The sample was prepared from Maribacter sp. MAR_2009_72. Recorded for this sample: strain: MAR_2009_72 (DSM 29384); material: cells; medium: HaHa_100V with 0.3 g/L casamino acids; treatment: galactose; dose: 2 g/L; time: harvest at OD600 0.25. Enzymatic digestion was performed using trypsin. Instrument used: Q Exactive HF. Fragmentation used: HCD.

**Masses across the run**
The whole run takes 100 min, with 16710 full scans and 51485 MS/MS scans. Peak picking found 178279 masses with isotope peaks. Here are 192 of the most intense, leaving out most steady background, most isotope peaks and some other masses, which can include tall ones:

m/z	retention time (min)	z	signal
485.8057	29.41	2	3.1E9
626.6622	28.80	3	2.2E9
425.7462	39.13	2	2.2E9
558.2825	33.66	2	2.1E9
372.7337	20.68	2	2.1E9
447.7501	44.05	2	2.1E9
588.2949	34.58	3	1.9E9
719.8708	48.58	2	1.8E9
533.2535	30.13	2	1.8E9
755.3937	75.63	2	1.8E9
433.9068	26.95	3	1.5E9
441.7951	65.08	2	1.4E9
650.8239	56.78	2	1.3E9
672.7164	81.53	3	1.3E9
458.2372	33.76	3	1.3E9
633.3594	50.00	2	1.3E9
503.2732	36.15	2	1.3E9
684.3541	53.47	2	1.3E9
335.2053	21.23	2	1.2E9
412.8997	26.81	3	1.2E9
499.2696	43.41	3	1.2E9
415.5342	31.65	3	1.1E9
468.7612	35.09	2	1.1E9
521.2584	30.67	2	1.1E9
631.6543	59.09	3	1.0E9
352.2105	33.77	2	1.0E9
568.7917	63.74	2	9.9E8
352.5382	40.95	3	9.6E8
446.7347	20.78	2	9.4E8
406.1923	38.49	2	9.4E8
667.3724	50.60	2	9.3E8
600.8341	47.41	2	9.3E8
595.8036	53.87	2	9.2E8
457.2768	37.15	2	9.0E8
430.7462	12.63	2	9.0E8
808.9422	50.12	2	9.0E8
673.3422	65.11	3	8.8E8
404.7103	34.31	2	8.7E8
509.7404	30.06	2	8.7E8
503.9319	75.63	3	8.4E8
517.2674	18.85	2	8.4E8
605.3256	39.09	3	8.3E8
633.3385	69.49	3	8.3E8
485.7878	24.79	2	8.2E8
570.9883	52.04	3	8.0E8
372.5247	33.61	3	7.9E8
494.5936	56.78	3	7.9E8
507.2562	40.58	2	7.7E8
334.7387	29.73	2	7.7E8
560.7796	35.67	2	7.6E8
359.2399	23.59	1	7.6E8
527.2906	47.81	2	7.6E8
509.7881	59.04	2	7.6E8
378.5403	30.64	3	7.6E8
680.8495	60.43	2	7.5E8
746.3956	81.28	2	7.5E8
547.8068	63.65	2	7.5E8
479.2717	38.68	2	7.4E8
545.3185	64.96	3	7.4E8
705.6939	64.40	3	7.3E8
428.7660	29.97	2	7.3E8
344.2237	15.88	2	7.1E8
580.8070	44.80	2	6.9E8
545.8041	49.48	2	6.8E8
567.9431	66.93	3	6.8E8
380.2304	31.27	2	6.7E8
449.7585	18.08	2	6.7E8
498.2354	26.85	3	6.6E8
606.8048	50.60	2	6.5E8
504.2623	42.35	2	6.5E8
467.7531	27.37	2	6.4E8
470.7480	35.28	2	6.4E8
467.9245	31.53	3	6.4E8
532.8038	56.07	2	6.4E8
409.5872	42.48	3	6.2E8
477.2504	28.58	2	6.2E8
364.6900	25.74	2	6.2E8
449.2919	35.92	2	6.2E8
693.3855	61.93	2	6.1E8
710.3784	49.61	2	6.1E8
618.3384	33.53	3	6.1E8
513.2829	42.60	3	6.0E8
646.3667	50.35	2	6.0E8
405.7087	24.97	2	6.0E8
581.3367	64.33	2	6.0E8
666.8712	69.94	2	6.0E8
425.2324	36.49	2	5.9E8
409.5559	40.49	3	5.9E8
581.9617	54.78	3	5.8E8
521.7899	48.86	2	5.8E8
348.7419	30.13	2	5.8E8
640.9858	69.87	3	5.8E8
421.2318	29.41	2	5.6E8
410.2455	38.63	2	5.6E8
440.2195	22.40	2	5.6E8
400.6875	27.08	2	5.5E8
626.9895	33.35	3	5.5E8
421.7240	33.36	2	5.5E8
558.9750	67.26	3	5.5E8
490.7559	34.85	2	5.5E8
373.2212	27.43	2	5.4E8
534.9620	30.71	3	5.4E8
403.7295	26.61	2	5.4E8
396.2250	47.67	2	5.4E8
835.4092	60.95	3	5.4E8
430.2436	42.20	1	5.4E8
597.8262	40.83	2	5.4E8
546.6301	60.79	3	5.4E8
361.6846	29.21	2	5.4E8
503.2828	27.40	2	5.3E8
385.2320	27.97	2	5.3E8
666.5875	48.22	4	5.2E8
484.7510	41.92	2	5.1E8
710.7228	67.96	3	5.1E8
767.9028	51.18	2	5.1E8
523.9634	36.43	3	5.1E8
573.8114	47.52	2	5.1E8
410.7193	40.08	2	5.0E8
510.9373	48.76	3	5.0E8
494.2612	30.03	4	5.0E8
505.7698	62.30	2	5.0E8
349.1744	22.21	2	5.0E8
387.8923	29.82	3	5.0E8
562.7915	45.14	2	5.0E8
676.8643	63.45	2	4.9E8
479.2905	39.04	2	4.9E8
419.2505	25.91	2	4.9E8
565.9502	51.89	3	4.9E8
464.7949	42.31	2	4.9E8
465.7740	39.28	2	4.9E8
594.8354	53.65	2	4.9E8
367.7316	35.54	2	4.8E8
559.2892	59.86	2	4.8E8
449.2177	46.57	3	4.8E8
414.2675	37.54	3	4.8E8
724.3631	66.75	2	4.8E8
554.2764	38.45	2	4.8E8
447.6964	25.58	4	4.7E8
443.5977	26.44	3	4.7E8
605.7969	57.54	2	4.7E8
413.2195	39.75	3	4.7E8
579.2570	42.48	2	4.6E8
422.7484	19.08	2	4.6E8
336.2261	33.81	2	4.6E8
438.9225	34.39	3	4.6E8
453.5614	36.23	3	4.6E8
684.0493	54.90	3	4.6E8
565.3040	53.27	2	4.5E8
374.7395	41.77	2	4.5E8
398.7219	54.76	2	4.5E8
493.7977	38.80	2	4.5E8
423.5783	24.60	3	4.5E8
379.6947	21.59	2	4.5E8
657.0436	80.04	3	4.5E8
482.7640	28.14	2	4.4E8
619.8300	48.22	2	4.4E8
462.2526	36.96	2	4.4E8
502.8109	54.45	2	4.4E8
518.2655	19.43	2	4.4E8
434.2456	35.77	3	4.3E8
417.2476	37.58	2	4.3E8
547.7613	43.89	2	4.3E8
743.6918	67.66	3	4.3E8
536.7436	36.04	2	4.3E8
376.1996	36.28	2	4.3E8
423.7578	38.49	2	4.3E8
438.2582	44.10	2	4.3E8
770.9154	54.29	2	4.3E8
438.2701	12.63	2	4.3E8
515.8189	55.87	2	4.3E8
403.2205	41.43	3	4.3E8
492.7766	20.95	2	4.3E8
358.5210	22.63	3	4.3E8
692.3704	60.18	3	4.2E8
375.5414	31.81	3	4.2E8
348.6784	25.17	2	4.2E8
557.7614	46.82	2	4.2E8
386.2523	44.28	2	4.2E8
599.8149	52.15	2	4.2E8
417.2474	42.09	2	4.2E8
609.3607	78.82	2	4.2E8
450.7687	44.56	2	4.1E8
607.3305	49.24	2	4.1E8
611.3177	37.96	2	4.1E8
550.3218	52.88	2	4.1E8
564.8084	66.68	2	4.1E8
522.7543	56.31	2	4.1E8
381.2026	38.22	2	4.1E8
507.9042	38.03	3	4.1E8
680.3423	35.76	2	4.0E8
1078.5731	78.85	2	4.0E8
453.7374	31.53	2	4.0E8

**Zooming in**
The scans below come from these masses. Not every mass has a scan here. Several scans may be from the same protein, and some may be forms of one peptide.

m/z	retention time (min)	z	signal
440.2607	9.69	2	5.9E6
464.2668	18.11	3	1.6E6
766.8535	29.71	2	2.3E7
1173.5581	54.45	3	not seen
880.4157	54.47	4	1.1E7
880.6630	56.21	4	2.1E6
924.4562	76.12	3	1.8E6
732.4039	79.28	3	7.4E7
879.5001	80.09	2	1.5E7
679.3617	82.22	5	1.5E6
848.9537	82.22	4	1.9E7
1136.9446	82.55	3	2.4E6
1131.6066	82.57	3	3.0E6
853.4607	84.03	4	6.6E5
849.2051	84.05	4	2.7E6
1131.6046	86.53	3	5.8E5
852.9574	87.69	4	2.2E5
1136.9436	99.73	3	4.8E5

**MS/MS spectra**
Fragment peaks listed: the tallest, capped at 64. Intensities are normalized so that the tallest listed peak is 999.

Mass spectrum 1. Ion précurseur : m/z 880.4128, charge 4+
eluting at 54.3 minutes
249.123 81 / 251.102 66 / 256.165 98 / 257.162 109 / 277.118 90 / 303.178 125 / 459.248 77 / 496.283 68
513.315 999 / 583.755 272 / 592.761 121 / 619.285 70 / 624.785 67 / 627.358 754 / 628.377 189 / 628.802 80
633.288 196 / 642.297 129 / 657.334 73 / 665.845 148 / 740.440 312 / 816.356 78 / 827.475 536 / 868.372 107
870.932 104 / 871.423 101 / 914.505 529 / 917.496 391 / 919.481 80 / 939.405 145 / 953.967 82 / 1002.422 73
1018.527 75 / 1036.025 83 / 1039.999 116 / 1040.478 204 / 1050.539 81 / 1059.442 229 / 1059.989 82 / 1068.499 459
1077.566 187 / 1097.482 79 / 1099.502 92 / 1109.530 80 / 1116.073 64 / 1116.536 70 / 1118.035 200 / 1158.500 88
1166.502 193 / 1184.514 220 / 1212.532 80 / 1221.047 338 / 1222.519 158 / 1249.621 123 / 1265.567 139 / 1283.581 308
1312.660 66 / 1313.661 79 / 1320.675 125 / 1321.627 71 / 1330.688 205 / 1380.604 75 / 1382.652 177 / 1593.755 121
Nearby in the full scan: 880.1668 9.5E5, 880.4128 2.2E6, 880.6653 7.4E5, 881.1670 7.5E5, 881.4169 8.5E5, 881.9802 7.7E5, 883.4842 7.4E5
Peptide matches:
1. FEGPNHWATGSVVGGDANKGTDAGDYSSLNPIQR picked at isotope +1: 0.99
Fragment ions: 249.12 [a(2)], 251.10 [int YS], 256.17 [int VVG], 257.16 [y(4)^2], 277.12 [b(2)], 303.18 [y(2)], 496.28 [y(4)-17], 513.32 [y(4)], 583.76 [b(11)-18^2], 592.76 [b(11)^2], 627.36 [y(5)], 633.29 [b(12)-18^2], 642.30 [b(12)^2], 740.44 [y(6)], 827.48 [y(7)], 868.37 [b(7)], 914.51 [y(8)], 939.41 [b(8)], 953.97 [y(18)^2], 1040.00 [y(20)^2], 1059.99 [y(21)-17^2], 1068.50 [y(21)^2], 1077.57 [y(9)], 1097.48 [b(10)], 1099.50 [b(22)^2], 1109.53 [y(22)-17^2], 1118.04 [y(22)^2], 1166.50 [b(11)-18], 1184.51 [b(11)], 1212.53 [b(25)-17^2], 1221.05 [b(25)^2], 1249.62 [y(11)], 1265.57 [b(12)-18], 1283.58 [b(12)], 1380.60 [b(28)-18^2], 1382.65 [b(13)], 1593.76 [y(15)]

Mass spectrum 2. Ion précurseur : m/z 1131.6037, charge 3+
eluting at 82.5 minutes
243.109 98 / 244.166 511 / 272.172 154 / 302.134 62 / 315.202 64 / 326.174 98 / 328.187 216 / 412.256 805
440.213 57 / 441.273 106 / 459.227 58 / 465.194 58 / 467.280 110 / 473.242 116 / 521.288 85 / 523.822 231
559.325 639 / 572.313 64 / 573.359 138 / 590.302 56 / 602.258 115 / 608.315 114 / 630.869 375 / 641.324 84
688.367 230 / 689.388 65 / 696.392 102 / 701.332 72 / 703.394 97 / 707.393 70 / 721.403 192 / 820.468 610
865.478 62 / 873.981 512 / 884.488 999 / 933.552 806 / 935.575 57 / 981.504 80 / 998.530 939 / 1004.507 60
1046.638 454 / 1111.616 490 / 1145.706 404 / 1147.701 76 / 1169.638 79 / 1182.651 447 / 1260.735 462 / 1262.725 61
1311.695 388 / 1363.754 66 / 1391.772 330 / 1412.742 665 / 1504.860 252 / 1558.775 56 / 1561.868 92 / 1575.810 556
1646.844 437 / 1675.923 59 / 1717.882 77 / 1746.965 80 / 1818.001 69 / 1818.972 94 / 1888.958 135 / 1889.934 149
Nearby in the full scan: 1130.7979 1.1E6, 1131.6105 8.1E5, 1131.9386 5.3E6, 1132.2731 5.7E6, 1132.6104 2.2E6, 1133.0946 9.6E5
Peptide matches:
1. IAQAHSLVILVDMIGNAAYTEALNPVEFPAPK: 0.99
Fragment ions: 243.11 [int GNA], 244.17 [y(2)], 302.13 [int TEA], 315.20 [y(3)], 326.17 [int PVE], 328.19 [int LVD], 412.26 [y(4)], 440.21 [int NPVE], 441.27 [int ILVD], 459.23 [int LVDM], 467.28 [b(9)^2], 473.24 [int PVEF], 521.29 [b(5)], 523.82 [b(10)^2], 559.33 [y(5)], 573.36 [b(11)^2], 590.30 [b(6)-18], 608.32 [b(6)], 630.87 [b(12)^2], 688.37 [y(6)], 696.39 [b(13)^2], 703.39 [b(7)-18], 721.40 [b(7)], 820.47 [b(8)], 865.48 [b(17)-17^2], 873.98 [b(17)^2], 884.49 [y(8)], 933.55 [b(9)], 981.50 [y(9)-17], 998.53 [y(9)], 1046.64 [b(10)], 1111.62 [y(10)], 1145.71 [b(11)], 1182.65 [y(11)], 1260.74 [b(12)], 1311.70 [y(12)], 1391.77 [b(13)], 1412.74 [y(13)], 1504.86 [b(14)], 1558.78 [y(14)-17], 1561.87 [b(15)], 1575.81 [y(14)], 1646.84 [y(15)], 1675.92 [b(16)], 1717.88 [y(16)], 1746.97 [b(17)], 1818.00 [b(18)], 1888.96 [y(18)]

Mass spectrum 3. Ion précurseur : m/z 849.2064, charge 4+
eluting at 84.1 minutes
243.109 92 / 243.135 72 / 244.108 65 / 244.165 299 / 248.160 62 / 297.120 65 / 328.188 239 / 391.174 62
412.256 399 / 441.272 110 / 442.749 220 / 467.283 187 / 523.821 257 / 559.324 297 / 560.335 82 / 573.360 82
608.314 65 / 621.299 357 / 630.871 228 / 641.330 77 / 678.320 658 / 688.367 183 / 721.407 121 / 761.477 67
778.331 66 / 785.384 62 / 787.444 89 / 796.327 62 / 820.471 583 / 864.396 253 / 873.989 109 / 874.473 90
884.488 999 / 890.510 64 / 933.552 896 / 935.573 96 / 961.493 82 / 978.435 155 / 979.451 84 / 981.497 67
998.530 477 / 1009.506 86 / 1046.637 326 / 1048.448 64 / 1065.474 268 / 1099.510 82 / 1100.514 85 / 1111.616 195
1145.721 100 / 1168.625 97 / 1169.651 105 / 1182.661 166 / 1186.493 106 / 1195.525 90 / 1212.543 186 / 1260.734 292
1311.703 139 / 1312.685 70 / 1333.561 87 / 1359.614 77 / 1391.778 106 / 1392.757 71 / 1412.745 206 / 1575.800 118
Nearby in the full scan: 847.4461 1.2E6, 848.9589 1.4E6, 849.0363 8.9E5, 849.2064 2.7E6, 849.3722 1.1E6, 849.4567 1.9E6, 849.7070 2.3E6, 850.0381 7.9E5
Peptide matches:
1. IAQAHSLVILVDMIGNAAYTEALNPVEFPAPK picked at isotope +1: 0.95
Fragment ions: 243.11 [int GNA], 244.17 [y(2)], 328.19 [int LVD], 412.26 [y(4)], 441.27 [int ILVD], 442.75 [y(8)^2], 467.28 [b(9)^2], 523.82 [b(10)^2], 559.32 [y(5)], 573.36 [b(11)^2], 608.31 [b(6)], 630.87 [b(12)^2], 641.33 [int PVEFPA], 688.37 [y(6)], 721.41 [b(7)], 787.44 [y(7)], 820.47 [b(8)], 873.99 [b(17)^2], 884.49 [y(8)], 933.55 [b(9)], 981.50 [y(9)-17], 998.53 [y(9)], 1046.64 [b(10)], 1111.62 [y(10)], 1145.72 [b(11)], 1182.66 [y(11)], 1260.73 [b(12)], 1311.70 [y(12)], 1391.78 [b(13)], 1412.75 [y(13)], 1575.80 [y(14)]

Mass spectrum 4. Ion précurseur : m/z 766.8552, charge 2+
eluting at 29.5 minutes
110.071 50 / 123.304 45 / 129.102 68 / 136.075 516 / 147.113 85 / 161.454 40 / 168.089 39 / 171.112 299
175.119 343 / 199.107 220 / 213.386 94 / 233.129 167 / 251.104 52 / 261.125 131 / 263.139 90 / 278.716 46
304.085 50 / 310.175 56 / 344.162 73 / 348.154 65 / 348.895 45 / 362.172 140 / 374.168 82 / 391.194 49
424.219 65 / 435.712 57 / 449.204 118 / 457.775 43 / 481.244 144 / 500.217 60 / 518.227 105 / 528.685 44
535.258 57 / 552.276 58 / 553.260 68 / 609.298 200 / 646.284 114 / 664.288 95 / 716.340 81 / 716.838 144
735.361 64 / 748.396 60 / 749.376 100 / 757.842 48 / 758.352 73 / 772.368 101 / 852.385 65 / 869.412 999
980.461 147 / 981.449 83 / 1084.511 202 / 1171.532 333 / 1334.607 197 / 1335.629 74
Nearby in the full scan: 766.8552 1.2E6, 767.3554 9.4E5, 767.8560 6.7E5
Peptide matches:
1. TPYSSQPYGAGNYK: 0.99
Fragment ions: 129.10 [y(1)-18], 136.08 [immonium Y], 147.11 [y(1)], 171.11 [a(2)], 199.11 [b(2)], 233.13 [int PY-28], 251.10 [int YS], 261.13 [int PY], 310.18 [y(2)], 344.16 [b(3)-18], 348.15 [int PYS], 362.17 [b(3)], 424.22 [y(3)], 449.20 [b(4)], 481.24 [y(4)], 518.23 [b(5)-18], 535.26 [y(5)-17], 552.28 [y(5)], 609.30 [y(6)], 646.28 [b(6)-18], 664.29 [b(6)], 716.34 [y(13)^2], 757.84 [precursor-18^2], 758.35 [precursor-17^2], 772.37 [y(7)], 852.39 [y(8)-17], 869.41 [y(8)], 980.46 [y(9)-17], 981.45 [b(9)], 1084.51 [y(10)], 1171.53 [y(11)], 1334.61 [y(12)]

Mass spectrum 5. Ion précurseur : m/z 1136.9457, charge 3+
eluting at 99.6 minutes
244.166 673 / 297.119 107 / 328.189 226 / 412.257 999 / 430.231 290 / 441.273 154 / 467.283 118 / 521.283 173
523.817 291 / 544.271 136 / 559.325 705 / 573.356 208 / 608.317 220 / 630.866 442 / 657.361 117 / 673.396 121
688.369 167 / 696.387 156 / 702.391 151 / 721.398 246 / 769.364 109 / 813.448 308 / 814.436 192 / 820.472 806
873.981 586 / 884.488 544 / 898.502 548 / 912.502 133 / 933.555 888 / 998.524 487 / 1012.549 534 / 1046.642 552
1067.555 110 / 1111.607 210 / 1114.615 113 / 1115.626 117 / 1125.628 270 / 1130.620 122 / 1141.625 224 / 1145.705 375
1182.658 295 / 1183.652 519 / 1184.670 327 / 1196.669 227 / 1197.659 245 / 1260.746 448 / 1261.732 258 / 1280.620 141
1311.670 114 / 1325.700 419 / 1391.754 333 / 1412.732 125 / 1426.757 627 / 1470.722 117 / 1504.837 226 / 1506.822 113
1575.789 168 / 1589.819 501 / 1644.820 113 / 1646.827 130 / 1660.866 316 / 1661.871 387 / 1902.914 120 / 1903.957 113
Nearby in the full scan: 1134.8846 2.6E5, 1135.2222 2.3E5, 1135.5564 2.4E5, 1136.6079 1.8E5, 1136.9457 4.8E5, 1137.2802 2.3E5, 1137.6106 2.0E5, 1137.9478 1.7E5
Compared with scan 2, this peptide measures about 16.03 Da heavier. The peaks in common include that scan's y(8), y(9), y(10), y(11), y(12), y(13), y(14) and y(15).
Peptide matches:
1. IAQAHSLVILVDM[Oxidation]IGNAAYTEALNPVEFPAPK: 0.90
Fragment ions: 244.17 [y(2)], 328.19 [int LVD], 412.26 [y(4)], 441.27 [int ILVD], 467.28 [b(9)^2], 521.28 [b(5)], 523.82 [b(10)^2], 559.33 [y(5)], 573.36 [b(11)^2], 608.32 [b(6)], 630.87 [b(12)^2], 688.37 [y(6)], 721.40 [b(7)], 820.47 [b(8)], 884.49 [y(8)], 933.56 [b(9)], 998.52 [y(9)], 1046.64 [b(10)], 1111.61 [y(10)], 1145.71 [b(11)], 1182.66 [y(11)], 1260.75 [b(12)], 1311.67 [y(12)], 1412.73 [y(13)], 1575.79 [y(14)], 1646.83 [y(15)]

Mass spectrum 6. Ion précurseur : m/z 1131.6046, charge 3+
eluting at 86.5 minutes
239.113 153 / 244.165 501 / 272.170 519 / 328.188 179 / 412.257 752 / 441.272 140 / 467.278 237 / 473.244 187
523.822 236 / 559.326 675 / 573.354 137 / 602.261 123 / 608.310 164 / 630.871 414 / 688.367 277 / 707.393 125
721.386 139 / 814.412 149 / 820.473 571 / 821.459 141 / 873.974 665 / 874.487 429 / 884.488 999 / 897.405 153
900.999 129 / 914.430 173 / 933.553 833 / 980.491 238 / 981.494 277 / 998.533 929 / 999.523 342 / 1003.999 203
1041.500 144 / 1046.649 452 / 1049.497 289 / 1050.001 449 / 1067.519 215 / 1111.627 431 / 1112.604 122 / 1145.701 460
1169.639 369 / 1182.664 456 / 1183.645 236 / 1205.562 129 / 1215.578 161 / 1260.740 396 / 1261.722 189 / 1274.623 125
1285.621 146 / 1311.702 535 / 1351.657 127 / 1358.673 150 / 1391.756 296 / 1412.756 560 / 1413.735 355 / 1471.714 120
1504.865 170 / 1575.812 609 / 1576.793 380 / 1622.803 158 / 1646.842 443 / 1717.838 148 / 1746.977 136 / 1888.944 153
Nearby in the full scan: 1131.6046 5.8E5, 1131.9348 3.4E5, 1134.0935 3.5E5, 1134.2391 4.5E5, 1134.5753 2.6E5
The same precursor as scan 2, but 4 min later. Recurring here: that scan's y(9), y(10), y(11), y(12), y(13), y(14), y(15) and y(18).
Peptide matches:
1. IAQAHSLVILVDMIGNAAYTEALNPVEFPAPK: 0.99
Fragment ions: 244.17 [y(2)], 328.19 [int LVD], 412.26 [y(4)], 441.27 [int ILVD], 467.28 [b(9)^2], 473.24 [int PVEF], 523.82 [b(10)^2], 559.33 [y(5)], 573.35 [b(11)^2], 608.31 [b(6)], 630.87 [b(12)^2], 688.37 [y(6)], 721.39 [b(7)], 820.47 [b(8)], 873.97 [b(17)^2], 884.49 [y(8)], 901.00 [b(18)-17^2], 933.55 [b(9)], 981.49 [y(9)-17], 998.53 [y(9)], 1046.65 [b(10)], 1111.63 [y(10)], 1145.70 [b(11)], 1182.66 [y(11)], 1260.74 [b(12)], 1311.70 [y(12)], 1391.76 [b(13)], 1412.76 [y(13)], 1504.87 [b(14)], 1575.81 [y(14)], 1646.84 [y(15)], 1746.98 [b(17)], 1888.94 [y(18)]

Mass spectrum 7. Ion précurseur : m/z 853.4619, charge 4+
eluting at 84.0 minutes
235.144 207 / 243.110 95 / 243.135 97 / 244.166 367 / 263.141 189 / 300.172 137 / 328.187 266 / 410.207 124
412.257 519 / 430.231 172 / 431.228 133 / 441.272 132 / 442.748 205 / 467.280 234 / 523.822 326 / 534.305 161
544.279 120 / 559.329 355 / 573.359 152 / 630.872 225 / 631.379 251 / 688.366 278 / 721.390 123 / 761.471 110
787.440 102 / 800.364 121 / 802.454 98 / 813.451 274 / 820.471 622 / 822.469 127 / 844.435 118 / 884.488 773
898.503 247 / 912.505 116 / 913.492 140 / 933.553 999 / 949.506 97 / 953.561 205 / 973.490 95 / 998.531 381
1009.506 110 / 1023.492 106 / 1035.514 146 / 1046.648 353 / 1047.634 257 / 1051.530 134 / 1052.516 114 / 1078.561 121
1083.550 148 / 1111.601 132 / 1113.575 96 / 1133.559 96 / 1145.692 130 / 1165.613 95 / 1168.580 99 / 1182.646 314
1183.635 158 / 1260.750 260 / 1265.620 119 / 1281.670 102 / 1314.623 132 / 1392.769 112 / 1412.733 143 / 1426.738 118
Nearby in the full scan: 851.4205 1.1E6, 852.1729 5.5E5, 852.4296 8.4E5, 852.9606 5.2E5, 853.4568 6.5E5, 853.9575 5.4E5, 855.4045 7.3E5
Peptide matches:
1. IAQAHSLVILVDM[Oxidation]IGNAAYTEALNPVEFPAPK picked at isotope +2: 0.80
2. IAQAHSLVILVDM[Oxidation]IGN[Deamidated]AAYTEALNPVEFPAPK picked at isotope +1: 0.05
Fragment ions, taking the likeliest candidate: 243.11 [int GNA], 244.17 [y(2)], 328.19 [int LVD], 412.26 [y(4)], 441.27 [int ILVD], 442.75 [y(8)^2], 467.28 [b(9)^2], 523.82 [b(10)^2], 559.33 [y(5)], 573.36 [b(11)^2], 630.87 [b(12)^2], 631.38 [b(12)^2 13C], 688.37 [y(6)], 721.39 [b(7)], 787.44 [y(7)], 802.45 [b(8)-18], 820.47 [b(8)], 884.49 [y(8)], 933.55 [b(9)], 998.53 [y(9)], 1046.65 [b(10)], 1111.60 [y(10)], 1145.69 [b(11)], 1165.61 [y(11)-17], 1182.65 [y(11)], 1260.75 [b(12)], 1412.73 [y(13)]

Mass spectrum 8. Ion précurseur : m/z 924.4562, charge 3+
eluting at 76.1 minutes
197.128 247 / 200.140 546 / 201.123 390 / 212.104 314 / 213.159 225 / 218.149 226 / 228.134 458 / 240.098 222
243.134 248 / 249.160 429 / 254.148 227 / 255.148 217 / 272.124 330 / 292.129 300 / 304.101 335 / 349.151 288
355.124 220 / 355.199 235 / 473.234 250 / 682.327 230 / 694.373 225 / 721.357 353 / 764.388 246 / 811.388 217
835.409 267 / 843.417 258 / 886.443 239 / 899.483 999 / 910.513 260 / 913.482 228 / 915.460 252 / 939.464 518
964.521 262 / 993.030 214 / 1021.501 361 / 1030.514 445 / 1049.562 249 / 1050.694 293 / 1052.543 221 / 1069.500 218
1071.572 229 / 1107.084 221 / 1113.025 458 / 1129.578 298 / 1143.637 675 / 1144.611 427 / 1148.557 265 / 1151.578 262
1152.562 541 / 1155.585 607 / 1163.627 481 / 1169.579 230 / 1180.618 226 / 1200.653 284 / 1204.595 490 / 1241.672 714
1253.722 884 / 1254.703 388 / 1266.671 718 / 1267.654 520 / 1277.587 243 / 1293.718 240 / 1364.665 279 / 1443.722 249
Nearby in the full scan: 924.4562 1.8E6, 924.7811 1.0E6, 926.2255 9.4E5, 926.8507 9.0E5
Peptide matches: unknown

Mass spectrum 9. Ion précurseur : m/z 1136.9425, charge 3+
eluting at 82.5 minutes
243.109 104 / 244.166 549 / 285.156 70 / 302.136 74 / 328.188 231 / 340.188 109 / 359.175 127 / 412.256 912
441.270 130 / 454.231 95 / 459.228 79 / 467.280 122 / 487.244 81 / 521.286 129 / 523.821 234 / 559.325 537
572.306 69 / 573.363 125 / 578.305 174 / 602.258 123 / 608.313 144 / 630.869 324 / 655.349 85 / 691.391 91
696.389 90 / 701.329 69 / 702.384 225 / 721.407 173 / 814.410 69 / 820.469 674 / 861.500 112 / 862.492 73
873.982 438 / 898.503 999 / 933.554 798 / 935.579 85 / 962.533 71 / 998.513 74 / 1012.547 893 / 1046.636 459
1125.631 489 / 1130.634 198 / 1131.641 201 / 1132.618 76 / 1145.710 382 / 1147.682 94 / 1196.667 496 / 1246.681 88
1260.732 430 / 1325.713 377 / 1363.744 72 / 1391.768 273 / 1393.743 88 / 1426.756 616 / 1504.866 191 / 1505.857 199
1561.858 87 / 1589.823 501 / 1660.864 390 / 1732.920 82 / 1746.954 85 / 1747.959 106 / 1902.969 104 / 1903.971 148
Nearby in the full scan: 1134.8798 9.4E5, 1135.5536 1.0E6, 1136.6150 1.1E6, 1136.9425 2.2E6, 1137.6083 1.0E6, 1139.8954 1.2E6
The same precursor as scan 5, but 17 min earlier. A modification may sit on another residue here, which would move the fragments between the two sites. The peaks in common include scan 5's b(10)^2, b(11), b(11)^2, b(12), b(12)^2, y(2), y(4) and y(5).
Peptide matches:
1. IAQAHSLVILVDMIGNAAYTEALNP[Oxidation]VEFPAPK: 0.85
2. other: 0.15
Fragment ions: 243.11 [int GNA], 244.17 [y(2)], 285.16 [int IGN], 302.14 [int TEA], 328.19 [int LVD], 412.26 [y(4)], 441.27 [int ILVD], 459.23 [int LVDM], 467.28 [b(9)^2], 521.29 [b(5)], 523.82 [b(10)^2], 559.33 [y(5)], 573.36 [b(11)^2], 608.31 [b(6)], 630.87 [b(12)^2], 655.35 [y(12)-18^2], 696.39 [b(13)^2], 721.41 [b(7)], 820.47 [b(8)], 873.98 [b(17)^2], 933.55 [b(9)], 1046.64 [b(10)], 1145.71 [b(11)], 1260.73 [b(12)], 1391.77 [b(13)], 1504.87 [b(14)], 1505.86 [b(14) 13C], 1746.95 [b(17)], 1747.96 [b(17) 13C]

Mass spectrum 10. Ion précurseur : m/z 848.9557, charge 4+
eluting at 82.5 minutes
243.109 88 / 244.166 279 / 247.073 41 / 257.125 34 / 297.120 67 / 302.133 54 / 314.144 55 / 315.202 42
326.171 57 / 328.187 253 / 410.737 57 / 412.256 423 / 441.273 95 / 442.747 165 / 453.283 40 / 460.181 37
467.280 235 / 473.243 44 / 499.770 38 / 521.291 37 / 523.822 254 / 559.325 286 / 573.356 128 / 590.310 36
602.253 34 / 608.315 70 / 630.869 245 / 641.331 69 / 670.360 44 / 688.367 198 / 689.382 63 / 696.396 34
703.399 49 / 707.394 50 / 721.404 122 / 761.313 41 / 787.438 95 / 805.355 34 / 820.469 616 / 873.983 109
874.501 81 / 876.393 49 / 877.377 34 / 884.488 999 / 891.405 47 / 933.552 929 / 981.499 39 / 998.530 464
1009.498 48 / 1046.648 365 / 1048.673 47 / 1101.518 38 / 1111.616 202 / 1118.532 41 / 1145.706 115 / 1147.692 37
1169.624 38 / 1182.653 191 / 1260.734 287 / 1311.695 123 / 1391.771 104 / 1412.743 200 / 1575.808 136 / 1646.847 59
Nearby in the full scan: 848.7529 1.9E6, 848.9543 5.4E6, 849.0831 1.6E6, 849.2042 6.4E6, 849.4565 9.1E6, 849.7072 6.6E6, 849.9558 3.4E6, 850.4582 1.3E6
The same neutral mass as scan 6, in a different charge state, but 4 min earlier. Shared peaks include that scan's y(8), y(9), y(10), y(11), y(12), y(13), y(14) and y(15).
Peptide matches:
1. IAQAHSLVILVDMIGNAAYTEALNPVEFPAPK: 0.99
Fragment ions: 243.11 [int GNA], 244.17 [y(2)], 247.07 [int DM], 257.13 [int NAA], 302.13 [int TEA], 314.14 [int GNAA], 315.20 [y(3)], 326.17 [int PVE], 328.19 [int LVD], 410.74 [b(8)^2], 412.26 [y(4)], 441.27 [int ILVD], 442.75 [y(8)^2], 467.28 [b(9)^2], 473.24 [int PVEF], 499.77 [y(9)^2], 523.82 [b(10)^2], 559.33 [y(5)], 573.36 [b(11)^2], 590.31 [b(6)-18], 608.32 [b(6)], 630.87 [b(12)^2], 641.33 [int PVEFPA], 670.36 [y(6)-18], 688.37 [y(6)], 696.40 [b(13)^2], 721.40 [b(7)], 787.44 [y(7)], 820.47 [b(8)], 873.98 [b(17)^2], 884.49 [y(8)], 933.55 [b(9)], 981.50 [y(9)-17], 998.53 [y(9)], 1111.62 [y(10)], 1145.71 [b(11)], 1182.65 [y(11)], 1260.73 [b(12)], 1311.70 [y(12)], 1391.77 [b(13)], 1412.74 [y(13)], 1575.81 [y(14)], 1646.85 [y(15)]

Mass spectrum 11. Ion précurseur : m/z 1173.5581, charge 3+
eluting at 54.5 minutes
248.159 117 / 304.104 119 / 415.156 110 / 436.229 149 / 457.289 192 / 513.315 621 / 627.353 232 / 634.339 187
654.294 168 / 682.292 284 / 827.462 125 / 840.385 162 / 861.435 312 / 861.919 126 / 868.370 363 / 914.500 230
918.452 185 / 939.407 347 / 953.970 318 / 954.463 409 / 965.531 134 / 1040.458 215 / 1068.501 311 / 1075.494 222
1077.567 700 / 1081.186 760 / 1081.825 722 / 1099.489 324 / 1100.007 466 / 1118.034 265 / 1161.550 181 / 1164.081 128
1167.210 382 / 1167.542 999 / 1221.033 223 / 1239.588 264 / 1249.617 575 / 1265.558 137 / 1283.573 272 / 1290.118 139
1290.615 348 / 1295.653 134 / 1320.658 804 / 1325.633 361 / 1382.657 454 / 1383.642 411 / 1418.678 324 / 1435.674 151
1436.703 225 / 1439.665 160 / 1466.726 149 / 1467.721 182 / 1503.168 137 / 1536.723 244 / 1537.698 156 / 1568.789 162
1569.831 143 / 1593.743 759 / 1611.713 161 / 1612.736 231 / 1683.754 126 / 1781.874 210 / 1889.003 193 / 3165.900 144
Peptide matches:
1. FEGPNHWATGSVVGGDANKGTDAGDYSSLNPIQR picked at isotope +1: 0.99
Fragment ions: 513.32 [y(4)], 627.35 [y(5)], 654.29 [a(6)], 682.29 [b(6)], 827.46 [y(7)], 861.44 [y(16)^2], 868.37 [b(7)], 914.50 [y(8)], 918.45 [y(17)^2], 939.41 [b(8)], 953.97 [y(18)^2], 1040.46 [b(9)], 1068.50 [y(21)^2], 1077.57 [y(9)], 1099.49 [b(22)^2], 1118.03 [y(22)^2], 1167.21 [precursor-18^3], 1167.54 [precursor-17^3], 1221.03 [b(25)^2], 1239.59 [y(25)^2], 1249.62 [y(11)], 1265.56 [b(12)-18], 1283.57 [b(12)], 1290.12 [y(26)^2], 1290.62 [y(26)^2 13C], 1320.66 [y(12)], 1325.63 [y(27)^2], 1382.66 [b(13)], 1418.68 [y(28)^2], 1435.67 [y(13)], 1439.67 [b(14)], 1503.17 [b(30)^2], 1536.72 [y(14)], 1593.74 [y(15)], 1611.71 [b(16)], 1612.74 [y(32)-17^2]

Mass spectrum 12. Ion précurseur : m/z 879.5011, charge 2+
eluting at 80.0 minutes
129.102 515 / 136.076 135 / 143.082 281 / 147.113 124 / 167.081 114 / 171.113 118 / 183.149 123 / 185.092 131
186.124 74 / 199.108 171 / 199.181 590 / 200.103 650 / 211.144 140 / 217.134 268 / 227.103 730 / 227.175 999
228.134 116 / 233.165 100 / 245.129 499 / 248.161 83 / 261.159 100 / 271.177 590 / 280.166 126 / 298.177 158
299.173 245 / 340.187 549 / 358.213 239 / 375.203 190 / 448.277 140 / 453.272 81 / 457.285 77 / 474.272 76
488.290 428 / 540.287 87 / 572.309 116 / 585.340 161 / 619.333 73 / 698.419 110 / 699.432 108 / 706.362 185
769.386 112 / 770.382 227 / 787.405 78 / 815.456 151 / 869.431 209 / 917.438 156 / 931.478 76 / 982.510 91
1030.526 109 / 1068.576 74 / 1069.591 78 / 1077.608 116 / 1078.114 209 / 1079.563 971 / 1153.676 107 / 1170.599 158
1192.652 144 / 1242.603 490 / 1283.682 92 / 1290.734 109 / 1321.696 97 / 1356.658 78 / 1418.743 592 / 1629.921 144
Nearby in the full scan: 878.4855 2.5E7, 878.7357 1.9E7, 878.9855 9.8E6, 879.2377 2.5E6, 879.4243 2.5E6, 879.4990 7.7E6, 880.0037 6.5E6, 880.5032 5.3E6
Peptide matches:
1. ILIPELPLYSMPMLK: 0.99
Fragment ions: 129.10 [y(1)-18], 136.08 [immonium Y], 147.11 [y(1)], 199.18 [a(2)], 227.18 [b(2)], 340.19 [int IPE], 453.27 [int LIPE], 488.29 [y(4)], 540.29 [y(9)^2], 619.33 [y(5)], 706.36 [y(6)], 869.43 [y(7)], 982.51 [y(8)], 1079.56 [y(9)], 1192.65 [y(10)], 1321.70 [y(11)], 1418.74 [y(12)]
Probable co-eluting peptide: AAGVPFIVDNTVATPSLLNPIEHGANLVIHSLTK, charge 4, m/z 877.98; its peaks: 143.08 [b(2)], 200.10 [b(3)], 248.16 [y(2)], 299.17 [b(4)], 448.28 [y(4)], 698.42 [y(6)]

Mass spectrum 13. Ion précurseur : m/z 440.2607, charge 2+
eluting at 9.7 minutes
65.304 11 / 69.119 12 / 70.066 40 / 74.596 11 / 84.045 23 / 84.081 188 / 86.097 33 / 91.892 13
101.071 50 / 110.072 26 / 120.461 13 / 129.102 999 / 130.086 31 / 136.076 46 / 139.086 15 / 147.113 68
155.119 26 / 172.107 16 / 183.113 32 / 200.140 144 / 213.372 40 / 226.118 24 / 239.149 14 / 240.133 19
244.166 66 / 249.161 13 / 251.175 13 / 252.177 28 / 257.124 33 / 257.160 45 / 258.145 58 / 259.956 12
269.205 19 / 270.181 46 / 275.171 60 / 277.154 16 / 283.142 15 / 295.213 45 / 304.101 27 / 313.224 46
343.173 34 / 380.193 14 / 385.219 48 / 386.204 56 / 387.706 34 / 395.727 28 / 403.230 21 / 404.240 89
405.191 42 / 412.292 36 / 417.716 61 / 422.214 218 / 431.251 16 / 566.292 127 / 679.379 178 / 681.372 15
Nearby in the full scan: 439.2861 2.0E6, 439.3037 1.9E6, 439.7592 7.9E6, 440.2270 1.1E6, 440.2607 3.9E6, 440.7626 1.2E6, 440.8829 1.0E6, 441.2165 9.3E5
Peptide matches:
1. AKLYQQK picked at isotope +1: 0.99
Fragment ions: 84.05 [immonium Q-17], 84.08 [immonium K-17], 86.10 [immonium L/I], 101.07 [immonium Q], 129.10 [y(1)-18], 130.09 [y(1)-17], 136.08 [immonium Y], 147.11 [y(1)], 183.11 [b(2)-17], 200.14 [b(2)], 257.16 [y(2)-18], 258.15 [y(2)-17], 275.17 [y(2)], 295.21 [b(3)-18], 313.22 [b(3)], 385.22 [y(3)-18], 386.20 [y(3)-17], 395.73 [y(6)-17^2], 403.23 [y(3)], 404.24 [y(6)^2], 431.25 [precursor-17^2], 566.29 [y(4)], 679.38 [y(5)]

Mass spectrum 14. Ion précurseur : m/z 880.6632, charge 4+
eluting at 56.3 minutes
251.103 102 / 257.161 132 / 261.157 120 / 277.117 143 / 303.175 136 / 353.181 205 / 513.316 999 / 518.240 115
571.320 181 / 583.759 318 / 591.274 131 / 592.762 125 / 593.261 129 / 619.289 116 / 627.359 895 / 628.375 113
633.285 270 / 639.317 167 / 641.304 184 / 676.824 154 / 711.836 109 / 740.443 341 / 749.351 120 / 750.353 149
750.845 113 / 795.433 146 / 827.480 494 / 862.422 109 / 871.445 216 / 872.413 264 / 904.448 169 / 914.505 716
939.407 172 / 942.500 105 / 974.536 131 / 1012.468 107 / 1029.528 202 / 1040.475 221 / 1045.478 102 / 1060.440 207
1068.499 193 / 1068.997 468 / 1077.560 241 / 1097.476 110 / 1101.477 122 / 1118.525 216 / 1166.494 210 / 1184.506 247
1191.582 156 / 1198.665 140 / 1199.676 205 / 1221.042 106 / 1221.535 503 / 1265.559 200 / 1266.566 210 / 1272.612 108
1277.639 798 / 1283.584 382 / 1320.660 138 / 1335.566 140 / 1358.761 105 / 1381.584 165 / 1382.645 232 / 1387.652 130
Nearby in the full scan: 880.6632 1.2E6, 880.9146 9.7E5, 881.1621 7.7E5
Peptide matches:
1. FEGPNHWATGSVVGGDAN[Deamidated]KGTDAGDYSSLNPIQR picked at isotope +1: 0.80
2. FEGPNHWATGSVVGGDANKGTDAGDYSSLNPIQR picked at isotope +2: 0.10
Fragment ions, taking the likeliest candidate: 251.10 [int YS], 257.16 [y(4)^2], 277.12 [b(2)], 303.18 [y(2)], 513.32 [y(4)], 583.76 [b(11)-18^2], 592.76 [b(11)^2], 593.26 [b(11)^2 13C], 627.36 [y(5)], 633.29 [b(12)-18^2], 711.84 [b(14)-17^2], 740.44 [y(6)], 827.48 [y(7)], 914.51 [y(8)], 939.41 [b(8)], 1012.47 [a(9)], 1040.48 [b(9)], 1069.00 [y(21)^2], 1077.56 [y(9)], 1097.48 [b(10)], 1118.53 [y(22)^2], 1166.49 [b(11)-18], 1184.51 [b(11)], 1221.54 [b(25)^2], 1265.56 [b(12)-18], 1266.57 [b(12)-17], 1283.58 [b(12)], 1320.66 [y(12)], 1381.58 [b(28)-17^2], 1382.65 [b(13)]

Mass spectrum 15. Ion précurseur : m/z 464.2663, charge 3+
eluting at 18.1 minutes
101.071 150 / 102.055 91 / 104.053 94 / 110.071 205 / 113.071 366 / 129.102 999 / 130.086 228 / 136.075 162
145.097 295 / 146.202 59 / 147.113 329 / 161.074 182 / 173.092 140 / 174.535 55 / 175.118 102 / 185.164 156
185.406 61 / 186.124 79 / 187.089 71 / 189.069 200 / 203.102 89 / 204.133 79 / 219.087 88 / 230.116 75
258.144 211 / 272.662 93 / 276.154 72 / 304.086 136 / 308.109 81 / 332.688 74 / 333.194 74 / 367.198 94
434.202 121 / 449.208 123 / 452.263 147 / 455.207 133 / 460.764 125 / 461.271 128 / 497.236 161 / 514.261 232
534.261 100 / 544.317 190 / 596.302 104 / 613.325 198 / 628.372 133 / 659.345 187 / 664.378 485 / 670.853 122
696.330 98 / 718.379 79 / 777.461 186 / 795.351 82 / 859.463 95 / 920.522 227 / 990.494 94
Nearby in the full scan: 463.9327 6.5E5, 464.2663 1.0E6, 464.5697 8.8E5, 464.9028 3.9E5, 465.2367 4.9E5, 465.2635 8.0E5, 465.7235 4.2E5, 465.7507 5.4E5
Peptide matches:
1. KEQQVLGGQFKK picked at isotope +1: 0.90
Fragment ions: 101.07 [immonium Q], 102.06 [immonium E], 129.10 [y(1)-18], 130.09 [y(1)-17], 147.11 [y(1)], 258.14 [b(2)], 332.69 [y(6)^2], 497.24 [b(4)-17], 514.26 [b(4)], 596.30 [b(5)-17], 613.33 [b(5)], 664.38 [y(6)], 777.46 [y(7)]

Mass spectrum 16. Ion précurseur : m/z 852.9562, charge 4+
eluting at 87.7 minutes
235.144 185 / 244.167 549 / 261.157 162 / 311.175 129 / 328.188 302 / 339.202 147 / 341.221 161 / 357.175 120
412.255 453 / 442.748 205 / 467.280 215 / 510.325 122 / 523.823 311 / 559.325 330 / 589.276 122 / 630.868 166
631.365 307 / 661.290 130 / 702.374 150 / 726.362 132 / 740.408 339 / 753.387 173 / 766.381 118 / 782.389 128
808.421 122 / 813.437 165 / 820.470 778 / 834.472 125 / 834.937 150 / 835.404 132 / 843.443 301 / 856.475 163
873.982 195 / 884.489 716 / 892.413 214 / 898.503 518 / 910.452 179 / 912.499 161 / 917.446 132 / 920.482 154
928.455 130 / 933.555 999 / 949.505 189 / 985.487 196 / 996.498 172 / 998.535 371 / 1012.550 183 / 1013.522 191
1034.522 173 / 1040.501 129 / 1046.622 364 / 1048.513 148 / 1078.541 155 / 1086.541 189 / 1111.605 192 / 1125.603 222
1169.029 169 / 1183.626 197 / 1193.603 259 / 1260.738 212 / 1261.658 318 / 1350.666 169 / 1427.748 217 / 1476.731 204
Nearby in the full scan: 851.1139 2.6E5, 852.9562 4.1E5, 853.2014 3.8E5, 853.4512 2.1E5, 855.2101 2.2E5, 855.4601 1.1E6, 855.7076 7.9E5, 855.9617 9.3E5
The same neutral mass as scan 9, in a different charge state, but 5 min later. A modification may sit on another residue here, which would move the fragments between the two sites. The peaks in common include scan 9's b(9), b(9)^2, b(10)^2, b(12), b(12)^2, y(2), y(4) and y(5).
Peptide matches:
1. IAQAHSLVILVDM[Oxidation]IGNAAYTEALNPVEFPAPK: 0.90
Fragment ions: 244.17 [y(2)], 311.18 [int NPV], 328.19 [int LVD], 412.26 [y(4)], 442.75 [y(8)^2], 467.28 [b(9)^2], 523.82 [b(10)^2], 559.33 [y(5)], 630.87 [b(12)^2], 820.47 [b(8)], 884.49 [y(8)], 933.56 [b(9)], 998.54 [y(9)], 1111.61 [y(10)], 1260.74 [b(12)]

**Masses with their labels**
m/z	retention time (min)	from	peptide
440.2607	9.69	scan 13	AKLYQQK picked at isotope +1
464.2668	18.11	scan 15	KEQQVLGGQFKK picked at isotope +1
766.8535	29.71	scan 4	TPYSSQPYGAGNYK
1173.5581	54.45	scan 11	FEGPNHWATGSVVGGDANKGTDAGDYSSLNPIQR picked at isotope +1
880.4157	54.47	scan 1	FEGPNHWATGSVVGGDANKGTDAGDYSSLNPIQR picked at isotope +1
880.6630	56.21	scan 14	FEGPNHWATGSVVGGDAN[Deamidated]KGTDAGDYSSLNPIQR picked at isotope +1 (uncertain)
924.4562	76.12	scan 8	unassigned
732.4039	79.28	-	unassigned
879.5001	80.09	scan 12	ILIPELPLYSMPMLK
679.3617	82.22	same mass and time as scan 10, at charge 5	IAQAHSLVILVDMIGNAAYTEALNPVEFPAPK
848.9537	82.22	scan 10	IAQAHSLVILVDMIGNAAYTEALNPVEFPAPK
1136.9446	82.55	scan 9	IAQAHSLVILVDMIGNAAYTEALNP[Oxidation]VEFPAPK
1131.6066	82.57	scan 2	IAQAHSLVILVDMIGNAAYTEALNPVEFPAPK
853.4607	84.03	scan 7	IAQAHSLVILVDM[Oxidation]IGNAAYTEALNPVEFPAPK picked at isotope +2 (uncertain)
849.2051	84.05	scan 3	IAQAHSLVILVDMIGNAAYTEALNPVEFPAPK picked at isotope +1
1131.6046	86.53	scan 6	IAQAHSLVILVDMIGNAAYTEALNPVEFPAPK
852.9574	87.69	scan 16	IAQAHSLVILVDM[Oxidation]IGNAAYTEALNPVEFPAPK
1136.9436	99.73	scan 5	IAQAHSLVILVDM[Oxidation]IGNAAYTEALNPVEFPAPK